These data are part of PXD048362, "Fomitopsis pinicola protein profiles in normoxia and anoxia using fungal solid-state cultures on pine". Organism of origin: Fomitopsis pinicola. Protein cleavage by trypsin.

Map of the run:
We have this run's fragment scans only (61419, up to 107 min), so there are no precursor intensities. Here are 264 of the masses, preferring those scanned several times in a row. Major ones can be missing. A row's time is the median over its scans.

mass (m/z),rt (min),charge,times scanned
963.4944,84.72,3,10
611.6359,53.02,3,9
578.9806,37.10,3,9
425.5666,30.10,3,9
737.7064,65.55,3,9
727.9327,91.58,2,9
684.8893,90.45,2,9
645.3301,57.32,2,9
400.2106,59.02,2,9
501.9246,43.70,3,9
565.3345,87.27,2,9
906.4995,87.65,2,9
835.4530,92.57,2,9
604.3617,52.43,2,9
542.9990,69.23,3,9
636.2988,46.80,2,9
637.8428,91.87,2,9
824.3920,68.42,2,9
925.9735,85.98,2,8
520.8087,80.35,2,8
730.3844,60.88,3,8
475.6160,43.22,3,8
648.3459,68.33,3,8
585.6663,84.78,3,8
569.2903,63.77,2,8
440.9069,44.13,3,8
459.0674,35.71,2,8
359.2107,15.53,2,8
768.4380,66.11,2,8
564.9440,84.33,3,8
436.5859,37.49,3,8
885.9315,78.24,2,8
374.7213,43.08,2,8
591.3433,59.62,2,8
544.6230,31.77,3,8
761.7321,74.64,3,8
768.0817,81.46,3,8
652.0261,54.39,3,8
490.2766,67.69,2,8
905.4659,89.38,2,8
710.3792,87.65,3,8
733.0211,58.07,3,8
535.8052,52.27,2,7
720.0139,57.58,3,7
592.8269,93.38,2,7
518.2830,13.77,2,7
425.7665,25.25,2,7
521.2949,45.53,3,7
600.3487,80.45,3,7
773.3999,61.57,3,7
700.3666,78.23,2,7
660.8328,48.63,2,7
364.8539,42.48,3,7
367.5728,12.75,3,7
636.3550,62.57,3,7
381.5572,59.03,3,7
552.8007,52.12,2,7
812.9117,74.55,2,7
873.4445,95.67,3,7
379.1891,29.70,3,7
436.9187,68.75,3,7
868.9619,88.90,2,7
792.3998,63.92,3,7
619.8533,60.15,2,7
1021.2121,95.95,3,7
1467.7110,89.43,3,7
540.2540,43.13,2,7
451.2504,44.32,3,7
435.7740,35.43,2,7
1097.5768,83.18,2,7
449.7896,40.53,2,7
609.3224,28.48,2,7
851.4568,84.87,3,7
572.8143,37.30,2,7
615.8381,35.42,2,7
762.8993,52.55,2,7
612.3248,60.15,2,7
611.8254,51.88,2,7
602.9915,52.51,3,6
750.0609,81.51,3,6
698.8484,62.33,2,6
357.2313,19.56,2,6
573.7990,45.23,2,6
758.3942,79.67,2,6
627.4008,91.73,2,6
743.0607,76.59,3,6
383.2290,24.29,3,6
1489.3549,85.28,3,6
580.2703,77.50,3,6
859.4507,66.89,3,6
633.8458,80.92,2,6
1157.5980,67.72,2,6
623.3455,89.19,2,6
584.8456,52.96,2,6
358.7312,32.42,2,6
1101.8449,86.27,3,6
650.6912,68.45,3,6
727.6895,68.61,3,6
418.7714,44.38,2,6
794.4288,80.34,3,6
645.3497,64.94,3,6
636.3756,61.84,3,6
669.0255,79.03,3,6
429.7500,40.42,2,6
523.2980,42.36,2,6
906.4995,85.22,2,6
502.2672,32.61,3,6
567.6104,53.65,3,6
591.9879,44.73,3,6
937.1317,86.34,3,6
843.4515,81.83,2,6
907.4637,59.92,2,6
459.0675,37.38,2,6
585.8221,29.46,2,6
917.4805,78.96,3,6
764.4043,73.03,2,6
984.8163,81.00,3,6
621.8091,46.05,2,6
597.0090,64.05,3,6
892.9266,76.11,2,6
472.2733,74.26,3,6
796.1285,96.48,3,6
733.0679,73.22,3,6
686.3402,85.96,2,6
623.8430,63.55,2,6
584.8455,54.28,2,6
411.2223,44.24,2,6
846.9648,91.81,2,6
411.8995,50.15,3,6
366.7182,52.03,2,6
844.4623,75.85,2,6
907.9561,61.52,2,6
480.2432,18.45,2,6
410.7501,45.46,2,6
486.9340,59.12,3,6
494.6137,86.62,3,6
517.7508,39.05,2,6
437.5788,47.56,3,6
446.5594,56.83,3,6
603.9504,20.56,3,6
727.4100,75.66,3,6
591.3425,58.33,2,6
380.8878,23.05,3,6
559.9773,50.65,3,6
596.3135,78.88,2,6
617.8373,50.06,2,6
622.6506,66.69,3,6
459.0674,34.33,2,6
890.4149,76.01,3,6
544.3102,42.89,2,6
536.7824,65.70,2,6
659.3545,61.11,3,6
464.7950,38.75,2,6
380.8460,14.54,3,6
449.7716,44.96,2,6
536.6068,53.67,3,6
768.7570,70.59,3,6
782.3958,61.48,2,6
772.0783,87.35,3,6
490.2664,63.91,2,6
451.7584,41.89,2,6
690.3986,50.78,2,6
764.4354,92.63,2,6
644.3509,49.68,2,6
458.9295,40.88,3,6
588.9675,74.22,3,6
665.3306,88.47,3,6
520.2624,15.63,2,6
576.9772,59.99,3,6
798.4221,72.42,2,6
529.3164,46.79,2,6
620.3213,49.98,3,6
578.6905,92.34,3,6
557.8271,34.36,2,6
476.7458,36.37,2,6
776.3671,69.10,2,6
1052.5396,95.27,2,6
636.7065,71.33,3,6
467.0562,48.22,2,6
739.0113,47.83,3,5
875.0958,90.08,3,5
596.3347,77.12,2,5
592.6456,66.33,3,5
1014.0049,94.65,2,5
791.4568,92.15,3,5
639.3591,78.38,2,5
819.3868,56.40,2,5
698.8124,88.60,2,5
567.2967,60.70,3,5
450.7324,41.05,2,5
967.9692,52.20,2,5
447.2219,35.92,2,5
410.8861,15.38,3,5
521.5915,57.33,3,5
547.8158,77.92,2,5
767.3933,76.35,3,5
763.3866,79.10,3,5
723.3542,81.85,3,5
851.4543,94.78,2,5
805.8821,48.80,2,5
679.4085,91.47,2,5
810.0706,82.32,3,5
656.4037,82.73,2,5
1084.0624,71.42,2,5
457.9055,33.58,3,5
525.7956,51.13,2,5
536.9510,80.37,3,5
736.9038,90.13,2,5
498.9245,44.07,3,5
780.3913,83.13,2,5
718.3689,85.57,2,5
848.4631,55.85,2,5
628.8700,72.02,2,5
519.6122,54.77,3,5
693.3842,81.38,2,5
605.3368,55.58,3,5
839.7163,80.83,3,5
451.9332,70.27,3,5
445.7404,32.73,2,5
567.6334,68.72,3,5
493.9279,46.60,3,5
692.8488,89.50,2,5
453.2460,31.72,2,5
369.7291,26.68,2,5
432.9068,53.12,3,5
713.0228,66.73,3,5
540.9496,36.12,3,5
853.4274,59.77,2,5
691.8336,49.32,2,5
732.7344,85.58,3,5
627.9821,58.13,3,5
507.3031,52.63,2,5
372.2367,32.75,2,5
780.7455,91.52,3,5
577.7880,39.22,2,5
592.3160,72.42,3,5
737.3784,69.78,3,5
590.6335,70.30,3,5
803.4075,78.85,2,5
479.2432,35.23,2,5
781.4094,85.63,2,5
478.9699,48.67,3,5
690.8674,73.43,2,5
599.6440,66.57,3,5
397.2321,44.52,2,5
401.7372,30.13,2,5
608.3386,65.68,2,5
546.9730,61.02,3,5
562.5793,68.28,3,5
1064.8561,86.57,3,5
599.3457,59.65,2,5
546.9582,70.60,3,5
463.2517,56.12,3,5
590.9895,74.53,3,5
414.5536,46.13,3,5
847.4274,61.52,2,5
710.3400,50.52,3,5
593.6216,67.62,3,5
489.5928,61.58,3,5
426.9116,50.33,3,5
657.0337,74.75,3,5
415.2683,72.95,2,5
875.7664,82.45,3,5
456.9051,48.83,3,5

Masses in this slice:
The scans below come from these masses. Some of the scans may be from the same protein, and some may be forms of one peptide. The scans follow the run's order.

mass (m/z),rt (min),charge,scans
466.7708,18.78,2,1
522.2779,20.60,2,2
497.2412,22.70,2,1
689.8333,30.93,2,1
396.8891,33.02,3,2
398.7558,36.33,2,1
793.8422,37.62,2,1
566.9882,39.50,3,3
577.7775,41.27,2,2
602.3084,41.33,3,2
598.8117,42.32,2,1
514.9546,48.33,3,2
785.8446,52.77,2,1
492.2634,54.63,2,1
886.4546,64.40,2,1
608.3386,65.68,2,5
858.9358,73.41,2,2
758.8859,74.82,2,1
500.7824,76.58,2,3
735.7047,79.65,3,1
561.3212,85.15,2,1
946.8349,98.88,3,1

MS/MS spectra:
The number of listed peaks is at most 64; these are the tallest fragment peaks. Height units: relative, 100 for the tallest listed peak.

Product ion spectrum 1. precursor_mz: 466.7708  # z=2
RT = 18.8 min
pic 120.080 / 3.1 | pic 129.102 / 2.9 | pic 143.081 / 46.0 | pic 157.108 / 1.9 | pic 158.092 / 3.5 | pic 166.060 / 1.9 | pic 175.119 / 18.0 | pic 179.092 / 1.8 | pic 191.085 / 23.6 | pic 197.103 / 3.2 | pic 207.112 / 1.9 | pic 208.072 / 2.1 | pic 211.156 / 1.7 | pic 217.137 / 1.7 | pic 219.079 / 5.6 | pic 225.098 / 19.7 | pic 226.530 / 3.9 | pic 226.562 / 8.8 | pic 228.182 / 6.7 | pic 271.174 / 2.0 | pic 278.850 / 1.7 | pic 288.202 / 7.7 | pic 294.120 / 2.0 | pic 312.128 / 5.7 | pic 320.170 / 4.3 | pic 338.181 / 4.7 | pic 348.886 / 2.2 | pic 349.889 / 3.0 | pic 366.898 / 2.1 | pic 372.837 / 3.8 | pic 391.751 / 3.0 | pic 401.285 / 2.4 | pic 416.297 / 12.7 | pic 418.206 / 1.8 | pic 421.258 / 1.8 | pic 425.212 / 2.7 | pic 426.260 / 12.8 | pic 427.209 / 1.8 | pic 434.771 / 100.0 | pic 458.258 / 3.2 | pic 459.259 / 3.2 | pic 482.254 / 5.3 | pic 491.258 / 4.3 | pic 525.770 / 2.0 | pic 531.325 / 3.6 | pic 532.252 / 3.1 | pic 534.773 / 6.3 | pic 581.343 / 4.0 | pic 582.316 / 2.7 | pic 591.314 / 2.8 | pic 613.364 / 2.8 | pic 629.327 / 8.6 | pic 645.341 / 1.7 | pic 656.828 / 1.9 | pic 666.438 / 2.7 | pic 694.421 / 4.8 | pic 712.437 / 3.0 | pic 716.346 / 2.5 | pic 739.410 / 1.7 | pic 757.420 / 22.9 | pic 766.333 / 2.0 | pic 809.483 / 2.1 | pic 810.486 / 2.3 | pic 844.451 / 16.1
Interpretation: RVM[Oxidation]ELLR
Estimated confidence: 90%
Source protein: 60S ribosomal protein L36 (FOMPIDRAFT_1022307, S8G045, Fomitopsis schrenkii)
Peak labels: y1-H2O+ (157.108), y1-NH3+ (158.092), y1+ (175.119), a2+ (228.182), y2-NH3+ (271.174), y2+ (288.202), y3+ (401.285), precursor-CH4SO++ (434.771), precursor-NH3++ (458.258), b4+ (532.252), b5-CH4SO+ (581.343), y5-CH4SO+ (613.364), b5+ (645.341), b6-CH4SO+ (694.421), y6-CH4SO+ (712.437)
Apparently also in the isolation window: SMISHSPEDLRK, 3+, precursor 467.24. Ions: b2+ (219.079), y3+ (416.297), y4+ (531.325), y6+ (757.420), y7+ (844.451)

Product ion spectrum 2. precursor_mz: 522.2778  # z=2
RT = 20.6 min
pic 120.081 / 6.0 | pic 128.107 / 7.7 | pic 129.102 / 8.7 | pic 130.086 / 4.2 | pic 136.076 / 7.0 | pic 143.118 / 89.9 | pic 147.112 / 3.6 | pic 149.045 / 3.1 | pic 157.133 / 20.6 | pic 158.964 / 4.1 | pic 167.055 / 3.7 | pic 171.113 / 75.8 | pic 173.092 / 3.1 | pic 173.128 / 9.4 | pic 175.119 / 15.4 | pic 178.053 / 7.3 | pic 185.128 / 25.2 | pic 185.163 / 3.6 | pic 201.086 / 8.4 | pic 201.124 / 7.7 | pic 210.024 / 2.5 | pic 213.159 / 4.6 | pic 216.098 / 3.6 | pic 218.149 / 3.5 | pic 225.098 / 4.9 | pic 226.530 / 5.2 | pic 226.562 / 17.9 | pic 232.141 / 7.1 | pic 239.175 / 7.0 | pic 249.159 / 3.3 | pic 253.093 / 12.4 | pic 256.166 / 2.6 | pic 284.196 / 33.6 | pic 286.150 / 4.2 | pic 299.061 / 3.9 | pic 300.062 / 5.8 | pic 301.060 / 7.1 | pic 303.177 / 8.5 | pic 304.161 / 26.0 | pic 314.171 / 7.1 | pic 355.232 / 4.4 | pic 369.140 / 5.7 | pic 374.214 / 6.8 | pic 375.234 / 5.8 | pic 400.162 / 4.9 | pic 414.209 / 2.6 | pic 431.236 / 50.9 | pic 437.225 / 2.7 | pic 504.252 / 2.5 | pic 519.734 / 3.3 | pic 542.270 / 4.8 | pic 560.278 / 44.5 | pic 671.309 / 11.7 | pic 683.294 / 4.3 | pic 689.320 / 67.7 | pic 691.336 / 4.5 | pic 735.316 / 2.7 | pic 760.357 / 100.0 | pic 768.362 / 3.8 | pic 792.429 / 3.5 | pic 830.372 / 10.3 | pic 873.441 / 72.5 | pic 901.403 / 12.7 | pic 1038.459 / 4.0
Interpretation: AVLAEEGAAGR
Estimated confidence: 99%
Source protein: S-methyl-5'-thioadenosine phosphorylase (FOMPIDRAFT_1163698, S8E3Q6, Fomitopsis schrenkii)
Peak labels: a2+ (143.118), int. LA-CO (157.133), b2+ (171.113), int. AE-CO (173.092), y1+ (175.119), int. LA (185.128), int. VL-CO (185.163), int. AE (201.086), int. VL (213.159), y2+ (232.141), b3+ (284.196), y3-NH3+ (286.150), y3+ (303.177), int. LAE (314.171), b4+ (355.232), y4+ (374.214), y5-NH3+ (414.209), y5+ (431.236), y9++ (437.225), y6-H2O+ (542.270), y6+ (560.278), y7-H2O+ (671.309), y7+ (689.320), y8+ (760.357), y9+ (873.441)
Apparently also in the isolation window: VTSQNHAFTYDER, 3+, precursor 523.24. Ions: b2+ (201.124), y2+ (304.161), y5+ (683.294), y6+ (830.372), y7+ (901.403), y8+ (1038.459)

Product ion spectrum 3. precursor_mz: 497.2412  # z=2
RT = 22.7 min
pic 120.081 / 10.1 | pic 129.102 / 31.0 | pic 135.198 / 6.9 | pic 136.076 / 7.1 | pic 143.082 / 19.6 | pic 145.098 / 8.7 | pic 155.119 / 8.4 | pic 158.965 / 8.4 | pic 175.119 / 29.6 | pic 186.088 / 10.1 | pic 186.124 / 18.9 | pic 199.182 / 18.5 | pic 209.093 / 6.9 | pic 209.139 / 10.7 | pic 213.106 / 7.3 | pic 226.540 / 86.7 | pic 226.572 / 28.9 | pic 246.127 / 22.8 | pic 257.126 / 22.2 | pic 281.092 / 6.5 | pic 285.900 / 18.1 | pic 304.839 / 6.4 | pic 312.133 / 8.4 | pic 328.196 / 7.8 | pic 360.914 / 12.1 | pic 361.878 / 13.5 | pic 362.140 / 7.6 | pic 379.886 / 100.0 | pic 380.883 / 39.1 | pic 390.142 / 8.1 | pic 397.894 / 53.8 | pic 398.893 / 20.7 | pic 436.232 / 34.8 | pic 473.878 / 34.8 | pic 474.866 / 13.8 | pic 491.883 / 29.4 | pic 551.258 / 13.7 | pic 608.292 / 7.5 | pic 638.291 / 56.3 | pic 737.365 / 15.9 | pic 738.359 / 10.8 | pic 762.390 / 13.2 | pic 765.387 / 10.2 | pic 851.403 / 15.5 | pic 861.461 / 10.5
Interpretation: AANVSDFGGR
Estimated confidence: 99%
Source protein: Replication protein A subunit (FOMPIDRAFT_1147992, S8E2K2, Fomitopsis schrenkii)
Peak labels: immonium F (120.081), b2+ (143.082), y1+ (175.119), b3+ (257.126), y4+ (436.232), y5+ (551.258), y6+ (638.291), y7+ (737.365), y8+ (851.403)

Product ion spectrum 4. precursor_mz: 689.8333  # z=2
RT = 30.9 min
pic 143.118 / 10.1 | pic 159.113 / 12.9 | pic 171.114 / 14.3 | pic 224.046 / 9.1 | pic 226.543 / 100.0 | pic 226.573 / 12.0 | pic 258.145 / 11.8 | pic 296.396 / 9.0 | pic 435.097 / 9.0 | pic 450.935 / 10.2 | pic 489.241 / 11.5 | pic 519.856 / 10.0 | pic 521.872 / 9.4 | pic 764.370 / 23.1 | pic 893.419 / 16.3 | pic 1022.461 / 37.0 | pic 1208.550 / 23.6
Interpretation: VASVEEFQGQER
Estimated confidence: 99%
Source protein: RNA helicase (FOMPIDRAFT_48557, S8F5C1, Fomitopsis schrenkii)
Peak labels: a2+ (143.118), b2+ (171.114), b3+ (258.145), y4+ (489.241), y6+ (764.370), y7+ (893.419), y8+ (1022.461), y10+ (1208.550)

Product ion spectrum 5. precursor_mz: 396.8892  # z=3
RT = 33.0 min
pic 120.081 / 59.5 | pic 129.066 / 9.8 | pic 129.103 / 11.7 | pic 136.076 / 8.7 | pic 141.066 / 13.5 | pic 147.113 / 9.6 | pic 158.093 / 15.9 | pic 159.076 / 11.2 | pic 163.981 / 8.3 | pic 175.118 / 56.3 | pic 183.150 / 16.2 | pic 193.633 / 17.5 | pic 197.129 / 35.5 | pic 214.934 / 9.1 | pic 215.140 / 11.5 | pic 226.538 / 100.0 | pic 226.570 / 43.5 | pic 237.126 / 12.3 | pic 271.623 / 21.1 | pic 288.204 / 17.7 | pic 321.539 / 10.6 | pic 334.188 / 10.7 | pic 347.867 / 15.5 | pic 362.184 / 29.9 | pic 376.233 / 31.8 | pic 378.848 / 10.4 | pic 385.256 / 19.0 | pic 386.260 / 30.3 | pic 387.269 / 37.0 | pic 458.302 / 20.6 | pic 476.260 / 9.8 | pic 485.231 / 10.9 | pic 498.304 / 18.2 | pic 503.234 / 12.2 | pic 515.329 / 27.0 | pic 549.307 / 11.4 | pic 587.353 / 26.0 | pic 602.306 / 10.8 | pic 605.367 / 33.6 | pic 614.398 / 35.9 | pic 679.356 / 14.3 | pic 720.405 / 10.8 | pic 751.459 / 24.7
Interpretation: no confident match

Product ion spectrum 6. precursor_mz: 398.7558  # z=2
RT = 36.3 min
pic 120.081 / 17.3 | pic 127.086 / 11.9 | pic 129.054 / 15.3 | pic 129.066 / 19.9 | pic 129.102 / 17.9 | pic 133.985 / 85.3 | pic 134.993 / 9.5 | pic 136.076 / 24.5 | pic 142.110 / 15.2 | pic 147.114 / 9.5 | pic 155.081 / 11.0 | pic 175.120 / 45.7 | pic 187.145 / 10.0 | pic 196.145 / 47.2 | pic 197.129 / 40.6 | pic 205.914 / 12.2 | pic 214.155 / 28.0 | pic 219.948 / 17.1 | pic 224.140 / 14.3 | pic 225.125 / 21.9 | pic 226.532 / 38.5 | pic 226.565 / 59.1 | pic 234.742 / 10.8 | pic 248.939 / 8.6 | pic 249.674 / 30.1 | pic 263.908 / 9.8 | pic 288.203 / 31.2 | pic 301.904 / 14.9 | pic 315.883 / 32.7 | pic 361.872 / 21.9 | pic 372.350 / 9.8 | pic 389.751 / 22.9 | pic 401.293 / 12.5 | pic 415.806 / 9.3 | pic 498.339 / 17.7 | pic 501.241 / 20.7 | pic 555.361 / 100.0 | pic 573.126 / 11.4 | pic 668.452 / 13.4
Interpretation: QLGPIIR
Estimated confidence: 95%
Source protein: RNA helicase (FOMPIDRAFT_48557, S8F5C1, Fomitopsis schrenkii)
Peak labels: y1+ (175.120), a2+ (214.155), b2-H2O+ (224.140), b2-NH3+ (225.125), y4++ (249.674), y2+ (288.203), precursor-H2O++ (389.751), y3+ (401.293), y4+ (498.339), y5+ (555.361), y6+ (668.452)

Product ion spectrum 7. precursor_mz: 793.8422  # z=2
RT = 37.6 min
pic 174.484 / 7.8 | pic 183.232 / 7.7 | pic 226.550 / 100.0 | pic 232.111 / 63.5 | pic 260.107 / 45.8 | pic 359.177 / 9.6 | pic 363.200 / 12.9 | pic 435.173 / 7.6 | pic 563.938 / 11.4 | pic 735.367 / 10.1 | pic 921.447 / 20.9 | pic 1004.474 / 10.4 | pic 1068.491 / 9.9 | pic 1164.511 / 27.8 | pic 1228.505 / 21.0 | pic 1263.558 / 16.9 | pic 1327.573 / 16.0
Interpretation: C[Carbamidomethyl]VVC[Carbamidomethyl]M[Oxidation]EGPQFSTR
Estimated confidence: 99%
Source protein: S-methyl-5'-thioadenosine phosphorylase (FOMPIDRAFT_1163698, S8E3Q6, Fomitopsis schrenkii)
Peak labels: a2+ (232.111), b2+ (260.107), b3+ (359.177), y3+ (363.200), y6+ (735.367), y8+ (921.447), y9+ (1068.491), y10-CH4SO+ (1164.511), y10+ (1228.505), y11+ (1327.573)

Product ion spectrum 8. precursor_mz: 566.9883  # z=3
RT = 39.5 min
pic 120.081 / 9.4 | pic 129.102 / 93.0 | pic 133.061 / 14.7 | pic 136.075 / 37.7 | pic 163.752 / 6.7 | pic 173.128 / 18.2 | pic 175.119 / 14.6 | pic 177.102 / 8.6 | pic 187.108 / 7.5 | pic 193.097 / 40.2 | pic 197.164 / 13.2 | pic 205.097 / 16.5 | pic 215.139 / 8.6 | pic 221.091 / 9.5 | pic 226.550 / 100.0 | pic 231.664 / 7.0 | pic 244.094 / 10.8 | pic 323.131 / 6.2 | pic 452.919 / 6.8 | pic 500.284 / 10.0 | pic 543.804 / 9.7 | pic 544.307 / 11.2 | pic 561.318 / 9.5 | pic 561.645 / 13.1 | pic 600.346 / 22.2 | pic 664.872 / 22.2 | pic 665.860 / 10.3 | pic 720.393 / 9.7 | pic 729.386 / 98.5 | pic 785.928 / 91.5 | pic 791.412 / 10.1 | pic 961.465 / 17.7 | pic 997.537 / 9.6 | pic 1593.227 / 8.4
Interpretation: KLEELSGIIQEQRR
Estimated confidence: 99%
Source protein: 60S ribosomal protein L36 (FOMPIDRAFT_1022307, S8G045, Fomitopsis schrenkii)
Peak labels: y1+ (175.119), y8++ (500.284), y9++ (543.804), y9++ M+1 (544.307), precursor-NH3+++ (561.318), y10++ (600.346), y11++ (664.872), y12-H2O++ (720.393), y12++ (729.386), y13++ (785.928)

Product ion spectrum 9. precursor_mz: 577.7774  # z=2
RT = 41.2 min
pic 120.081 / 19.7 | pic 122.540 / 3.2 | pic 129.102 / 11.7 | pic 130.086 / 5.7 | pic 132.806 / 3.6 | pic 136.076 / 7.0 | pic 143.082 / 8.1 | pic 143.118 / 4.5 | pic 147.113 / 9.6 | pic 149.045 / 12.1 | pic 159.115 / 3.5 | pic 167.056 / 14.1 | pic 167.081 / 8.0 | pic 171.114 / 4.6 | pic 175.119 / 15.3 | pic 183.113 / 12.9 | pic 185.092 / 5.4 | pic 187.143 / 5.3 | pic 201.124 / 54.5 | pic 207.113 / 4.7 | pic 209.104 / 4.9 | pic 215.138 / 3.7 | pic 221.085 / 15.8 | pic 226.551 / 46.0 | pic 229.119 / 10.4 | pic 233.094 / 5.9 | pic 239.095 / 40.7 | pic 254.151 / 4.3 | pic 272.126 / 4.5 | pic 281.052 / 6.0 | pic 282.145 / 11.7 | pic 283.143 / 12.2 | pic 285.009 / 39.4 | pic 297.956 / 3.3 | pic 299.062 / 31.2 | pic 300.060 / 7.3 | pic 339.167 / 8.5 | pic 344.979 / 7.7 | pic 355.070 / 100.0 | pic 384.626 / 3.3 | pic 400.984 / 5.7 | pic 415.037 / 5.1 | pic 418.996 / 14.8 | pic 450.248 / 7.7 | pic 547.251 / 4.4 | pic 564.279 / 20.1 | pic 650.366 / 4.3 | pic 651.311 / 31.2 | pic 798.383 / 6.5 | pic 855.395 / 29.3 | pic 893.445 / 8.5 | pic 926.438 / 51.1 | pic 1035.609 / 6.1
Interpretation: EVAGFSPYER
Estimated confidence: 99%
Source protein: 60S ribosomal protein L36 (FOMPIDRAFT_1022307, S8G045, Fomitopsis schrenkii)
Peak labels: immonium F (120.081), immonium Y (136.076), y1+ (175.119), a2+ (201.124), b2+ (229.119), b3-H2O+ (282.145), b4-H2O+ (339.167), y4-NH3+ (547.251), y4+ (564.279), y5+ (651.311), y6+ (798.383), y7+ (855.395), y8+ (926.438)

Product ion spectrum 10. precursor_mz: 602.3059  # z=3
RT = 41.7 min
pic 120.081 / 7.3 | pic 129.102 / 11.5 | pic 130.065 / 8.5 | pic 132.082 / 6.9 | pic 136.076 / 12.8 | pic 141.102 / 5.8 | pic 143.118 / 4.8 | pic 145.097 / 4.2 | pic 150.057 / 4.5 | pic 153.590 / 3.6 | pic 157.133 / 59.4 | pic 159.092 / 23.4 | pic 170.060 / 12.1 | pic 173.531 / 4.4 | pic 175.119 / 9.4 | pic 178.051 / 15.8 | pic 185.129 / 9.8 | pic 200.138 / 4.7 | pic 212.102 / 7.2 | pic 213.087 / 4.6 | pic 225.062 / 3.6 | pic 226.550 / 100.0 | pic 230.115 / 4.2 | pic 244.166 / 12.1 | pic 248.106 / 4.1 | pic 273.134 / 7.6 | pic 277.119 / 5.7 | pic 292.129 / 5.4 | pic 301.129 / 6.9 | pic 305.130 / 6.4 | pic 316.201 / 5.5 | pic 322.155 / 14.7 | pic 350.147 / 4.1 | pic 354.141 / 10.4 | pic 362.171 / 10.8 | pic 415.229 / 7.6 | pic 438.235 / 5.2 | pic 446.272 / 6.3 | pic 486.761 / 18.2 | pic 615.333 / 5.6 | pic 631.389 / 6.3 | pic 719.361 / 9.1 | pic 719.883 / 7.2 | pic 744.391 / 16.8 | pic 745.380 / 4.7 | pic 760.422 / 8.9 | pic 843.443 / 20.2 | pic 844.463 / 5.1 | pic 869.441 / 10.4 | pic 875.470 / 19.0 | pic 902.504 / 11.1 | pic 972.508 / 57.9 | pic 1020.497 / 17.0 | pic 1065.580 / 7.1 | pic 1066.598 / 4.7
Interpretation: WYQQNLPDEGKTGLR
Estimated confidence: 99%
Source protein: Aminoglycoside phosphotransferase domain-containing protein (FOMPIDRAFT_1101889, S8FPW2, Fomitopsis schrenkii)
Peak labels: immonium Y (136.076), immonium W (159.092), y1+ (175.119), y6++ (316.201), a2+ (322.155), b2+ (350.147), y8++ (438.235), y4+ (446.272), y9++ (486.761), y6+ (631.389), y7+ (760.422), y8+ (875.470), y9+ (972.508)

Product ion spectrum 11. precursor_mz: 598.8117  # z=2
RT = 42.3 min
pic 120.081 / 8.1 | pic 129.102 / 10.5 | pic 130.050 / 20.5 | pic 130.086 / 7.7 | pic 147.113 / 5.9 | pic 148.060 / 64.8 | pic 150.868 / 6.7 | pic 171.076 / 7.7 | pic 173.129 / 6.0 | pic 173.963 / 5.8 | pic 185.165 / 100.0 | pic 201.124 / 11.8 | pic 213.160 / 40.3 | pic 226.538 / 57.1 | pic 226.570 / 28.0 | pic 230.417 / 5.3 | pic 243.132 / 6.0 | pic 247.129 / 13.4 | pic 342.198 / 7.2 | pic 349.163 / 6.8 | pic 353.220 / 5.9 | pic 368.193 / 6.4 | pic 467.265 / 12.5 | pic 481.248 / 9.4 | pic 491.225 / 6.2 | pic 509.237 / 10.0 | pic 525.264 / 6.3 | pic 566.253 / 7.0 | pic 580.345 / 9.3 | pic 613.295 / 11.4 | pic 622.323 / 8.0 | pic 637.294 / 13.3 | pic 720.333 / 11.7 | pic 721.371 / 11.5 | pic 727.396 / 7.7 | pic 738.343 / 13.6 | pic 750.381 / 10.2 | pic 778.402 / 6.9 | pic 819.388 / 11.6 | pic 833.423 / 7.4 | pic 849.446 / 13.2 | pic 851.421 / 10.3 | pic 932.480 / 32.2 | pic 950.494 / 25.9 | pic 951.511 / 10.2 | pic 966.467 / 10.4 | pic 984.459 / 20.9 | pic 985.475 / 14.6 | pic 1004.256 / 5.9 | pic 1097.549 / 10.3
Interpretation: VLEELHGATVE
Estimated confidence: 99%
Source protein: S-methyl-5'-thioadenosine phosphorylase (FOMPIDRAFT_1163698, S8E3Q6, Fomitopsis schrenkii)
Peak labels: y1-H2O+ (130.050), y1+ (148.060), int. TV-CO (173.129), a2+ (185.165), int. TV (201.124), b2+ (213.160), int. LE (243.132), y2+ (247.129), b3+ (342.198), int. EELH (509.237), y6+ (613.295), b7+ (778.402), b8+ (849.446), b9-H2O+ (932.480), b9+ (950.494), y9-H2O+ (966.467), y9+ (984.459), y10+ (1097.549)

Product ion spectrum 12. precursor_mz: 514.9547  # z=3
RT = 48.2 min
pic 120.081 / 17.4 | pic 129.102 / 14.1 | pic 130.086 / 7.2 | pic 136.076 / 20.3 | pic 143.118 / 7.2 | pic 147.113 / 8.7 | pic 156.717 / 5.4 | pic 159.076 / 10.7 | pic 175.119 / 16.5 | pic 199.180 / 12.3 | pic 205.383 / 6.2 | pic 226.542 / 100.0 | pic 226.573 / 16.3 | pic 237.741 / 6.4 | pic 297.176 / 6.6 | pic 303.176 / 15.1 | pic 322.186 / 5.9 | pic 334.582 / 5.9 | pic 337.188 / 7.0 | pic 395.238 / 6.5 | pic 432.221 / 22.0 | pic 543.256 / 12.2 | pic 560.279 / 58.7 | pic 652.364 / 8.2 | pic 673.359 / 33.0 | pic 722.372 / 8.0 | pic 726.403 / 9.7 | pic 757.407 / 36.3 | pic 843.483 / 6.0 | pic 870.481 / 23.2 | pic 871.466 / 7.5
Interpretation: KLEELSGIIQEQR
Estimated confidence: 99%
Source protein: 60S ribosomal protein L36 (FOMPIDRAFT_1022307, S8G045, Fomitopsis schrenkii)
Peak labels: y1+ (175.119), y2+ (303.176), y5++ (337.188), y3+ (432.221), y4-NH3+ (543.256), y4+ (560.279), y5+ (673.359), b7+ (757.407), y7+ (843.483), b8+ (870.481)

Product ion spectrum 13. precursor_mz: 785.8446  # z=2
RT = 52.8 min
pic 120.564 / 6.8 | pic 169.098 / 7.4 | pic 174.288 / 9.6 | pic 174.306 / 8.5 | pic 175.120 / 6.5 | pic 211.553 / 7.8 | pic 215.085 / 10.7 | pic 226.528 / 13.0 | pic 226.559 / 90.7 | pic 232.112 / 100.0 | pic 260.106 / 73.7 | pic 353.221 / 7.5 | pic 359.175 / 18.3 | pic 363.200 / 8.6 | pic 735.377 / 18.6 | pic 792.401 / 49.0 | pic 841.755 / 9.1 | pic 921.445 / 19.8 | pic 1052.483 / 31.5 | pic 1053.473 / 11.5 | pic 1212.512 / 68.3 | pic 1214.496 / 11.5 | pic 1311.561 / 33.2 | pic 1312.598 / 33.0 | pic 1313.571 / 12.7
Relative to scan 7, this peptide measures about 16.00 Da lighter. Shared peaks include that scan's b2+, b3+, y3+, y6+ and y8+. Shifted by that mass: scan 7's y9+ to 1052.483, y10+ to 1212.512.
Interpretation: C[Carbamidomethyl]VVC[Carbamidomethyl]MEGPQFSTR
Estimated confidence: 99%
Source protein: S-methyl-5'-thioadenosine phosphorylase (FOMPIDRAFT_1163698, S8E3Q6, Fomitopsis schrenkii)
Peak labels: y1+ (175.120), a2+ (232.112), b2+ (260.106), b3+ (359.175), y3+ (363.200), y6+ (735.377), y7+ (792.401), y8+ (921.445), y9+ (1052.483), y10+ (1212.512)

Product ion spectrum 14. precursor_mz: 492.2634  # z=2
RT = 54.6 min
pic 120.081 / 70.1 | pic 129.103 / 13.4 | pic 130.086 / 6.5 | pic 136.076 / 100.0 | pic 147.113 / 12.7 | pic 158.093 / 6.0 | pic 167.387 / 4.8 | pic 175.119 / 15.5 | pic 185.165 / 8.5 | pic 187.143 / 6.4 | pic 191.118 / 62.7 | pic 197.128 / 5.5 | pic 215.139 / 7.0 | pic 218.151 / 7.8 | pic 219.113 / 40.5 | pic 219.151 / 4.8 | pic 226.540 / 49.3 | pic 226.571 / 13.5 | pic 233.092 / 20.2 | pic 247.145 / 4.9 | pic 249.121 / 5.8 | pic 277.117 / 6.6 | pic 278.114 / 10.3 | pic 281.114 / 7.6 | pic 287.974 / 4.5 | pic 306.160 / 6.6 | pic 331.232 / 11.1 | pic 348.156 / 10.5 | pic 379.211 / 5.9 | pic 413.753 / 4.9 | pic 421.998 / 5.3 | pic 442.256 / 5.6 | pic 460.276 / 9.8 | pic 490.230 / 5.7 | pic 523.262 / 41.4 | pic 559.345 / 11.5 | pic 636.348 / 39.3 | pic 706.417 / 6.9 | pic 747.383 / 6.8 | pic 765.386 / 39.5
Interpretation: YNFVELAK
Estimated confidence: 99%
Source protein: Replication protein A subunit (FOMPIDRAFT_1147992, S8E2K2, Fomitopsis schrenkii)
Peak labels: immonium F (120.081), y1-H2O+ (129.103), y1-NH3+ (130.086), immonium Y (136.076), y1+ (147.113), y2+ (218.151), b2+ (278.114), y3+ (331.232), y4+ (460.276), int. NFVE (490.230), y5+ (559.345), y6+ (706.417)
Apparently also in the isolation window: AFEIGSGFR, 2+, precursor 492.25. Ions: y1+ (175.119), b2+ (219.113), b3+ (348.156), y3+ (379.211), y5+ (523.262), y6+ (636.348), y7+ (765.386)

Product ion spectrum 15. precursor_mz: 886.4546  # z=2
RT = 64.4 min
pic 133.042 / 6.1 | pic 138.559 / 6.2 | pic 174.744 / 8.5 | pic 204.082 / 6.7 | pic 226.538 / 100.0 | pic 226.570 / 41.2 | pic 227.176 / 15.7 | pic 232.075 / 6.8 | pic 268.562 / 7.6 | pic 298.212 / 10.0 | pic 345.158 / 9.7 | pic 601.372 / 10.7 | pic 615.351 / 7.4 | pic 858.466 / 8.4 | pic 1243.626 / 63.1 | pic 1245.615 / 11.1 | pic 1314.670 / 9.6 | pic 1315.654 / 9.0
Interpretation: ILAC[Carbamidomethyl]APSNSAADLLAER
Estimated confidence: 60%
Other possibilities: ILAC[Carbamidomethyl]APSNSAADILAER, probability 30%
Leucine and isoleucine cannot be told apart here.
Source protein: RNA helicase (FOMPIDRAFT_48557, S8F5C1, Fomitopsis schrenkii)
Peak labels (best match): immonium C(cam) (133.042), b2+ (227.176), b3+ (298.212), int. LAC[Carbamidomethyl] (345.158), y5+ (601.372), y8+ (858.466), y12+ (1243.626), y13+ (1314.670)

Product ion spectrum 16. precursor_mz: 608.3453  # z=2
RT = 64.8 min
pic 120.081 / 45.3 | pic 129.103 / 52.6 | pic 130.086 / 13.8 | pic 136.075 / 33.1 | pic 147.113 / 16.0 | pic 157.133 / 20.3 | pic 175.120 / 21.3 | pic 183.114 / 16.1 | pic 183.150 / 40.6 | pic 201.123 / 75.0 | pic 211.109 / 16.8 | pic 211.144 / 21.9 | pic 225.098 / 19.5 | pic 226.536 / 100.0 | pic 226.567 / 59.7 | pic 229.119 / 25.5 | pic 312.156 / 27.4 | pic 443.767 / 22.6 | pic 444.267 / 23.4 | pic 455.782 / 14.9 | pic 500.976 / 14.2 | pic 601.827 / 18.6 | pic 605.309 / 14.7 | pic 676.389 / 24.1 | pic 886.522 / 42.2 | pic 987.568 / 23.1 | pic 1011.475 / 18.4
Interpretation: EVTPLTELVSK
Estimated confidence: 90%
Source protein: Replication protein A subunit (FOMPIDRAFT_1147992, S8E2K2, Fomitopsis schrenkii)
Peak labels: y1-H2O+ (129.103), y1-NH3+ (130.086), y1+ (147.113), a2+ (201.123), b2-H2O+ (211.109), b2+ (229.119), b3-H2O+ (312.156), y8++ (443.767), y8++ M+1 (444.267), y6+ (676.389), y8+ (886.522), y9+ (987.568)

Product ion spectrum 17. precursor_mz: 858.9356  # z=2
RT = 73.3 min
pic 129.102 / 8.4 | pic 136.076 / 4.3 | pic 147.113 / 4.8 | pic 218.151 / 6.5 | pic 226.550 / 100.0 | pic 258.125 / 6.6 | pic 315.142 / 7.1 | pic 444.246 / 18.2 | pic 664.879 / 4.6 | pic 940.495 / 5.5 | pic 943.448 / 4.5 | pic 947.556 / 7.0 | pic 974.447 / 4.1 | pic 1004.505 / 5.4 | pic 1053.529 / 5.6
Interpretation: AWGADVINM[Oxidation]SVLPEAK
Estimated confidence: 90%
Source protein: S-methyl-5'-thioadenosine phosphorylase (FOMPIDRAFT_1163698, S8E3Q6, Fomitopsis schrenkii)
Peak labels: y1-H2O+ (129.102), y1+ (147.113), y2+ (218.151), b2+ (258.125), b3+ (315.142), y4+ (444.246), b9+ (974.447), y9+ (1004.505)

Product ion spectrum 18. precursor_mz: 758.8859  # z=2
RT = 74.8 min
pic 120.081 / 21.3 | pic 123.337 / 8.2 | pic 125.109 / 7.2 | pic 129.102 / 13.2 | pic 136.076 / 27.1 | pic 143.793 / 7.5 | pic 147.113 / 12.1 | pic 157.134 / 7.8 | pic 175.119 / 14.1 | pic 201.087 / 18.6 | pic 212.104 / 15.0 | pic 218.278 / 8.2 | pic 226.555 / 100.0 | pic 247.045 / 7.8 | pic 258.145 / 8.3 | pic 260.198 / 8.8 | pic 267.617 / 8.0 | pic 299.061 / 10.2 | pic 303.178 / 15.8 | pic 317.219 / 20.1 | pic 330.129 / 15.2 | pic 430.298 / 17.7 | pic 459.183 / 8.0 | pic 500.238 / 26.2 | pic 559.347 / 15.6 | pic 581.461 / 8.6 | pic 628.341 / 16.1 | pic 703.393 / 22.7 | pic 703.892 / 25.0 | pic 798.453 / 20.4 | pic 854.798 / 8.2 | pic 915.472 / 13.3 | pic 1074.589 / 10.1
Interpretation: EAFEEIGLPIDQR
Estimated confidence: 90%
Source protein: Nudix hydrolase domain-containing protein (FOMPIDRAFT_149464, S8E774, Fomitopsis schrenkii)
Peak labels: immonium F (120.081), y1+ (175.119), b2+ (201.087), y2+ (303.178), b4-H2O+ (459.183), y5+ (628.341), y7+ (798.453)

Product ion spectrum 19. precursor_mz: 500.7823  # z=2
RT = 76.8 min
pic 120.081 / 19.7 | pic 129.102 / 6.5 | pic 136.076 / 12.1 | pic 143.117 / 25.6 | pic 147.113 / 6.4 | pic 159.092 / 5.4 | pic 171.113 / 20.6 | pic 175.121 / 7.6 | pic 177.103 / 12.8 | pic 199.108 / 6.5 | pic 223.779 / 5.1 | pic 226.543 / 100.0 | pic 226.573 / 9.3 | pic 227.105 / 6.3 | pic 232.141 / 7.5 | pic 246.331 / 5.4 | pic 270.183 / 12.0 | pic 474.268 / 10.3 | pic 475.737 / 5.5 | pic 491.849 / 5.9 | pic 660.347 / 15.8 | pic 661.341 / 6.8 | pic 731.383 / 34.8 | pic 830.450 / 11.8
Interpretation: GLVAWLEGR
Estimated confidence: 99%
Source protein: S-methyl-5'-thioadenosine phosphorylase (FOMPIDRAFT_1163698, S8E3Q6, Fomitopsis schrenkii)
Peak labels: a2+ (143.117), immonium W (159.092), b2+ (171.113), y1+ (175.121), y2+ (232.141), b3+ (270.183), y4+ (474.268), y5+ (660.347), y6+ (731.383), y7+ (830.450)

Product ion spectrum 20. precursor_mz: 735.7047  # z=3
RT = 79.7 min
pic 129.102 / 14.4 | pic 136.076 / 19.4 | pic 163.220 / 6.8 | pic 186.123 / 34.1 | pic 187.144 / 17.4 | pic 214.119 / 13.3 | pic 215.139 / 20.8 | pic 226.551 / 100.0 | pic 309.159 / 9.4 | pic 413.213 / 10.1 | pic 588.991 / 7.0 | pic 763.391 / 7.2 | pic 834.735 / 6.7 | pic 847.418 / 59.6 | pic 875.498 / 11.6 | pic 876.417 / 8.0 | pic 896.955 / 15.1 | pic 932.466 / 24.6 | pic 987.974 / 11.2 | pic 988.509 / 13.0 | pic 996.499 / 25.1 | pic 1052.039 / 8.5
Interpretation: NVQAVPISLEELEREYC[Carbamidomethyl]R
Estimated confidence: 60%
Source protein: Aminoglycoside phosphotransferase domain-containing protein (FOMPIDRAFT_1101889, S8FPW2, Fomitopsis schrenkii), if the peptide is right
Peak labels: immonium Y (136.076), a2+ (186.123), b2+ (214.119), b4+ (413.213), y13++ (847.418), y14++ (896.955), y15++ (932.466), y16-NH3++ (987.974), y16++ (996.499)

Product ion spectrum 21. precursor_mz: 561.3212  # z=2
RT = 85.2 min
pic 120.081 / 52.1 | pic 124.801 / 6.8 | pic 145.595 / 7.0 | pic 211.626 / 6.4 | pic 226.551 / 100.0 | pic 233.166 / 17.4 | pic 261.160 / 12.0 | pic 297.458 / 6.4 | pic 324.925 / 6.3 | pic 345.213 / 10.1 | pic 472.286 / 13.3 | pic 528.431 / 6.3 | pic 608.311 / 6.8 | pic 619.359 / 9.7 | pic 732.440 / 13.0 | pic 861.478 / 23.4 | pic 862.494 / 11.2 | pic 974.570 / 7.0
Interpretation: FLELFTVPR
Estimated confidence: 99%
Source protein: Major facilitator superfamily (MFS) profile domain-containing protein (FOMPIDRAFT_136725, S8EPJ6, Fomitopsis schrenkii)
Peak labels: immonium F (120.081), a2+ (233.166), b2+ (261.160), y4+ (472.286), y5+ (619.359), y6+ (732.440), y7+ (861.478), y8+ (974.570)

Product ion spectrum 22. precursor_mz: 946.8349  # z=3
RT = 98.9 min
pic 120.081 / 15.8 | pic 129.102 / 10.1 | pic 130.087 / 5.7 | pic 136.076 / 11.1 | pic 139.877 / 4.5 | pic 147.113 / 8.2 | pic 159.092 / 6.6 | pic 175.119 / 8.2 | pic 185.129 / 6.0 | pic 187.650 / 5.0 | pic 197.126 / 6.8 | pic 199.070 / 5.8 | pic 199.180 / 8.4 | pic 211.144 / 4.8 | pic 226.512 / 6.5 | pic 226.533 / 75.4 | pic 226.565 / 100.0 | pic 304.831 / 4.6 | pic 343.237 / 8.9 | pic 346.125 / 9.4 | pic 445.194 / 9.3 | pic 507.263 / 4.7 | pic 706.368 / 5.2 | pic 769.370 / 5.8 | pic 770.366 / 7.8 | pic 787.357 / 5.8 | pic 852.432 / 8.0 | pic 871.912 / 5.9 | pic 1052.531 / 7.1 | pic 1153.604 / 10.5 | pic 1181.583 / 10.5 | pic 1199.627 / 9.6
Interpretation: [Acetyl]-SSEVENVLVGVIGGSGLYHLDNLTPVK
Estimated confidence: 60%
Source protein: S-methyl-5'-thioadenosine phosphorylase (FOMPIDRAFT_1163698, S8E3Q6, Fomitopsis schrenkii), if the peptide is right
Peak labels: y1-H2O+ (129.102), y1-NH3+ (130.087), immonium Y (136.076), y1+ (147.113), b2-H2O+ (199.070), y3+ (343.237), b3+ (346.125), b4+ (445.194), b7+ (787.357), y10+ (1199.627)

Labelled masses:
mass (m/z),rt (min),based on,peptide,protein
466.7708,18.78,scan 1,RVM[Oxidation]ELLR,60S ribosomal protein L36 (S8G045)
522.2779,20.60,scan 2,AVLAEEGAAGR,S-methyl-5'-thioadenosine phosphorylase (S8E3Q6)
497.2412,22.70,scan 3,AANVSDFGGR,Replication protein A subunit (S8E2K2)
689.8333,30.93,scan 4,VASVEEFQGQER,RNA helicase (S8F5C1)
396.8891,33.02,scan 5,no label,-
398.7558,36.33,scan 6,QLGPIIR,RNA helicase (S8F5C1)
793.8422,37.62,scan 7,C[Carbamidomethyl]VVC[Carbamidomethyl]M[Oxidation]EGPQFSTR,S-methyl-5'-thioadenosine phosphorylase (S8E3Q6)
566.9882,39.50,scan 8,KLEELSGIIQEQRR,60S ribosomal protein L36 (S8G045)
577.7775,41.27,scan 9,EVAGFSPYER,60S ribosomal protein L36 (S8G045)
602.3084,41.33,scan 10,WYQQNLPDEGKTGLR,Aminoglycoside phosphotransferase domain-containing protein (S8FPW2)
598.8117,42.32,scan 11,VLEELHGATVE,S-methyl-5'-thioadenosine phosphorylase (S8E3Q6)
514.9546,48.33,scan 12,KLEELSGIIQEQR,60S ribosomal protein L36 (S8G045)
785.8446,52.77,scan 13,C[Carbamidomethyl]VVC[Carbamidomethyl]MEGPQFSTR,S-methyl-5'-thioadenosine phosphorylase (S8E3Q6)
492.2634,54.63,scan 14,YNFVELAK,Replication protein A subunit (S8E2K2)
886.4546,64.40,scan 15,ILAC[Carbamidomethyl]APSNSAADLLAER (I or L uncertain),RNA helicase (S8F5C1)
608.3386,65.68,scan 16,EVTPLTELVSK,Replication protein A subunit (S8E2K2)
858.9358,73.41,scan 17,AWGADVINM[Oxidation]SVLPEAK,S-methyl-5'-thioadenosine phosphorylase (S8E3Q6)
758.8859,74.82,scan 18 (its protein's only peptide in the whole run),EAFEEIGLPIDQR,Nudix hydrolase domain-containing protein (S8E774) (rests on one peptide)
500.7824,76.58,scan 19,GLVAWLEGR,S-methyl-5'-thioadenosine phosphorylase (S8E3Q6)
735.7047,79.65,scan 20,NVQAVPISLEELEREYC[Carbamidomethyl]R (uncertain),"Aminoglycoside phosphotransferase domain-containing protein (S8FPW2), if the peptide is right"
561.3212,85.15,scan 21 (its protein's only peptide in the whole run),FLELFTVPR,Major facilitator superfamily (MFS) profile domain-containing protein (S8EPJ6) (rests on one peptide)
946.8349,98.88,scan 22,[Acetyl]-SSEVENVLVGVIGGSGLYHLDNLTPVK (uncertain),"S-methyl-5'-thioadenosine phosphorylase (S8E3Q6), if the peptide is right"

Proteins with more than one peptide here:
- Scans 1, 8, 9 and 12: 4 peptides of 60S ribosomal protein L36 (FOMPIDRAFT_1022307, S8G045, Fomitopsis schrenkii). These scans cover residues 45-61 and 85-98 of its 102 residues.
- Scans 2, 7, 11, 13, 17 and 19: 5 peptides of S-methyl-5'-thioadenosine phosphorylase (FOMPIDRAFT_1163698, S8E3Q6, Fomitopsis schrenkii). These scans cover residues 143-151, 154-164, 174-186, 194-209 and 271-281 of its 321 residues. Scan 22 may belong here too.
- Scans 3, 14 and 16: 3 peptides of Replication protein A subunit (FOMPIDRAFT_1147992, S8E2K2, Fomitopsis schrenkii). These scans cover residues 287-294, 312-322 and 366-375 of its 606 residues.
- Scans 4, 6 and 15: 3 peptides of RNA helicase (FOMPIDRAFT_48557, S8F5C1, Fomitopsis schrenkii). These scans cover residues 569-585, 695-701 and 858-869 of its 1003 residues.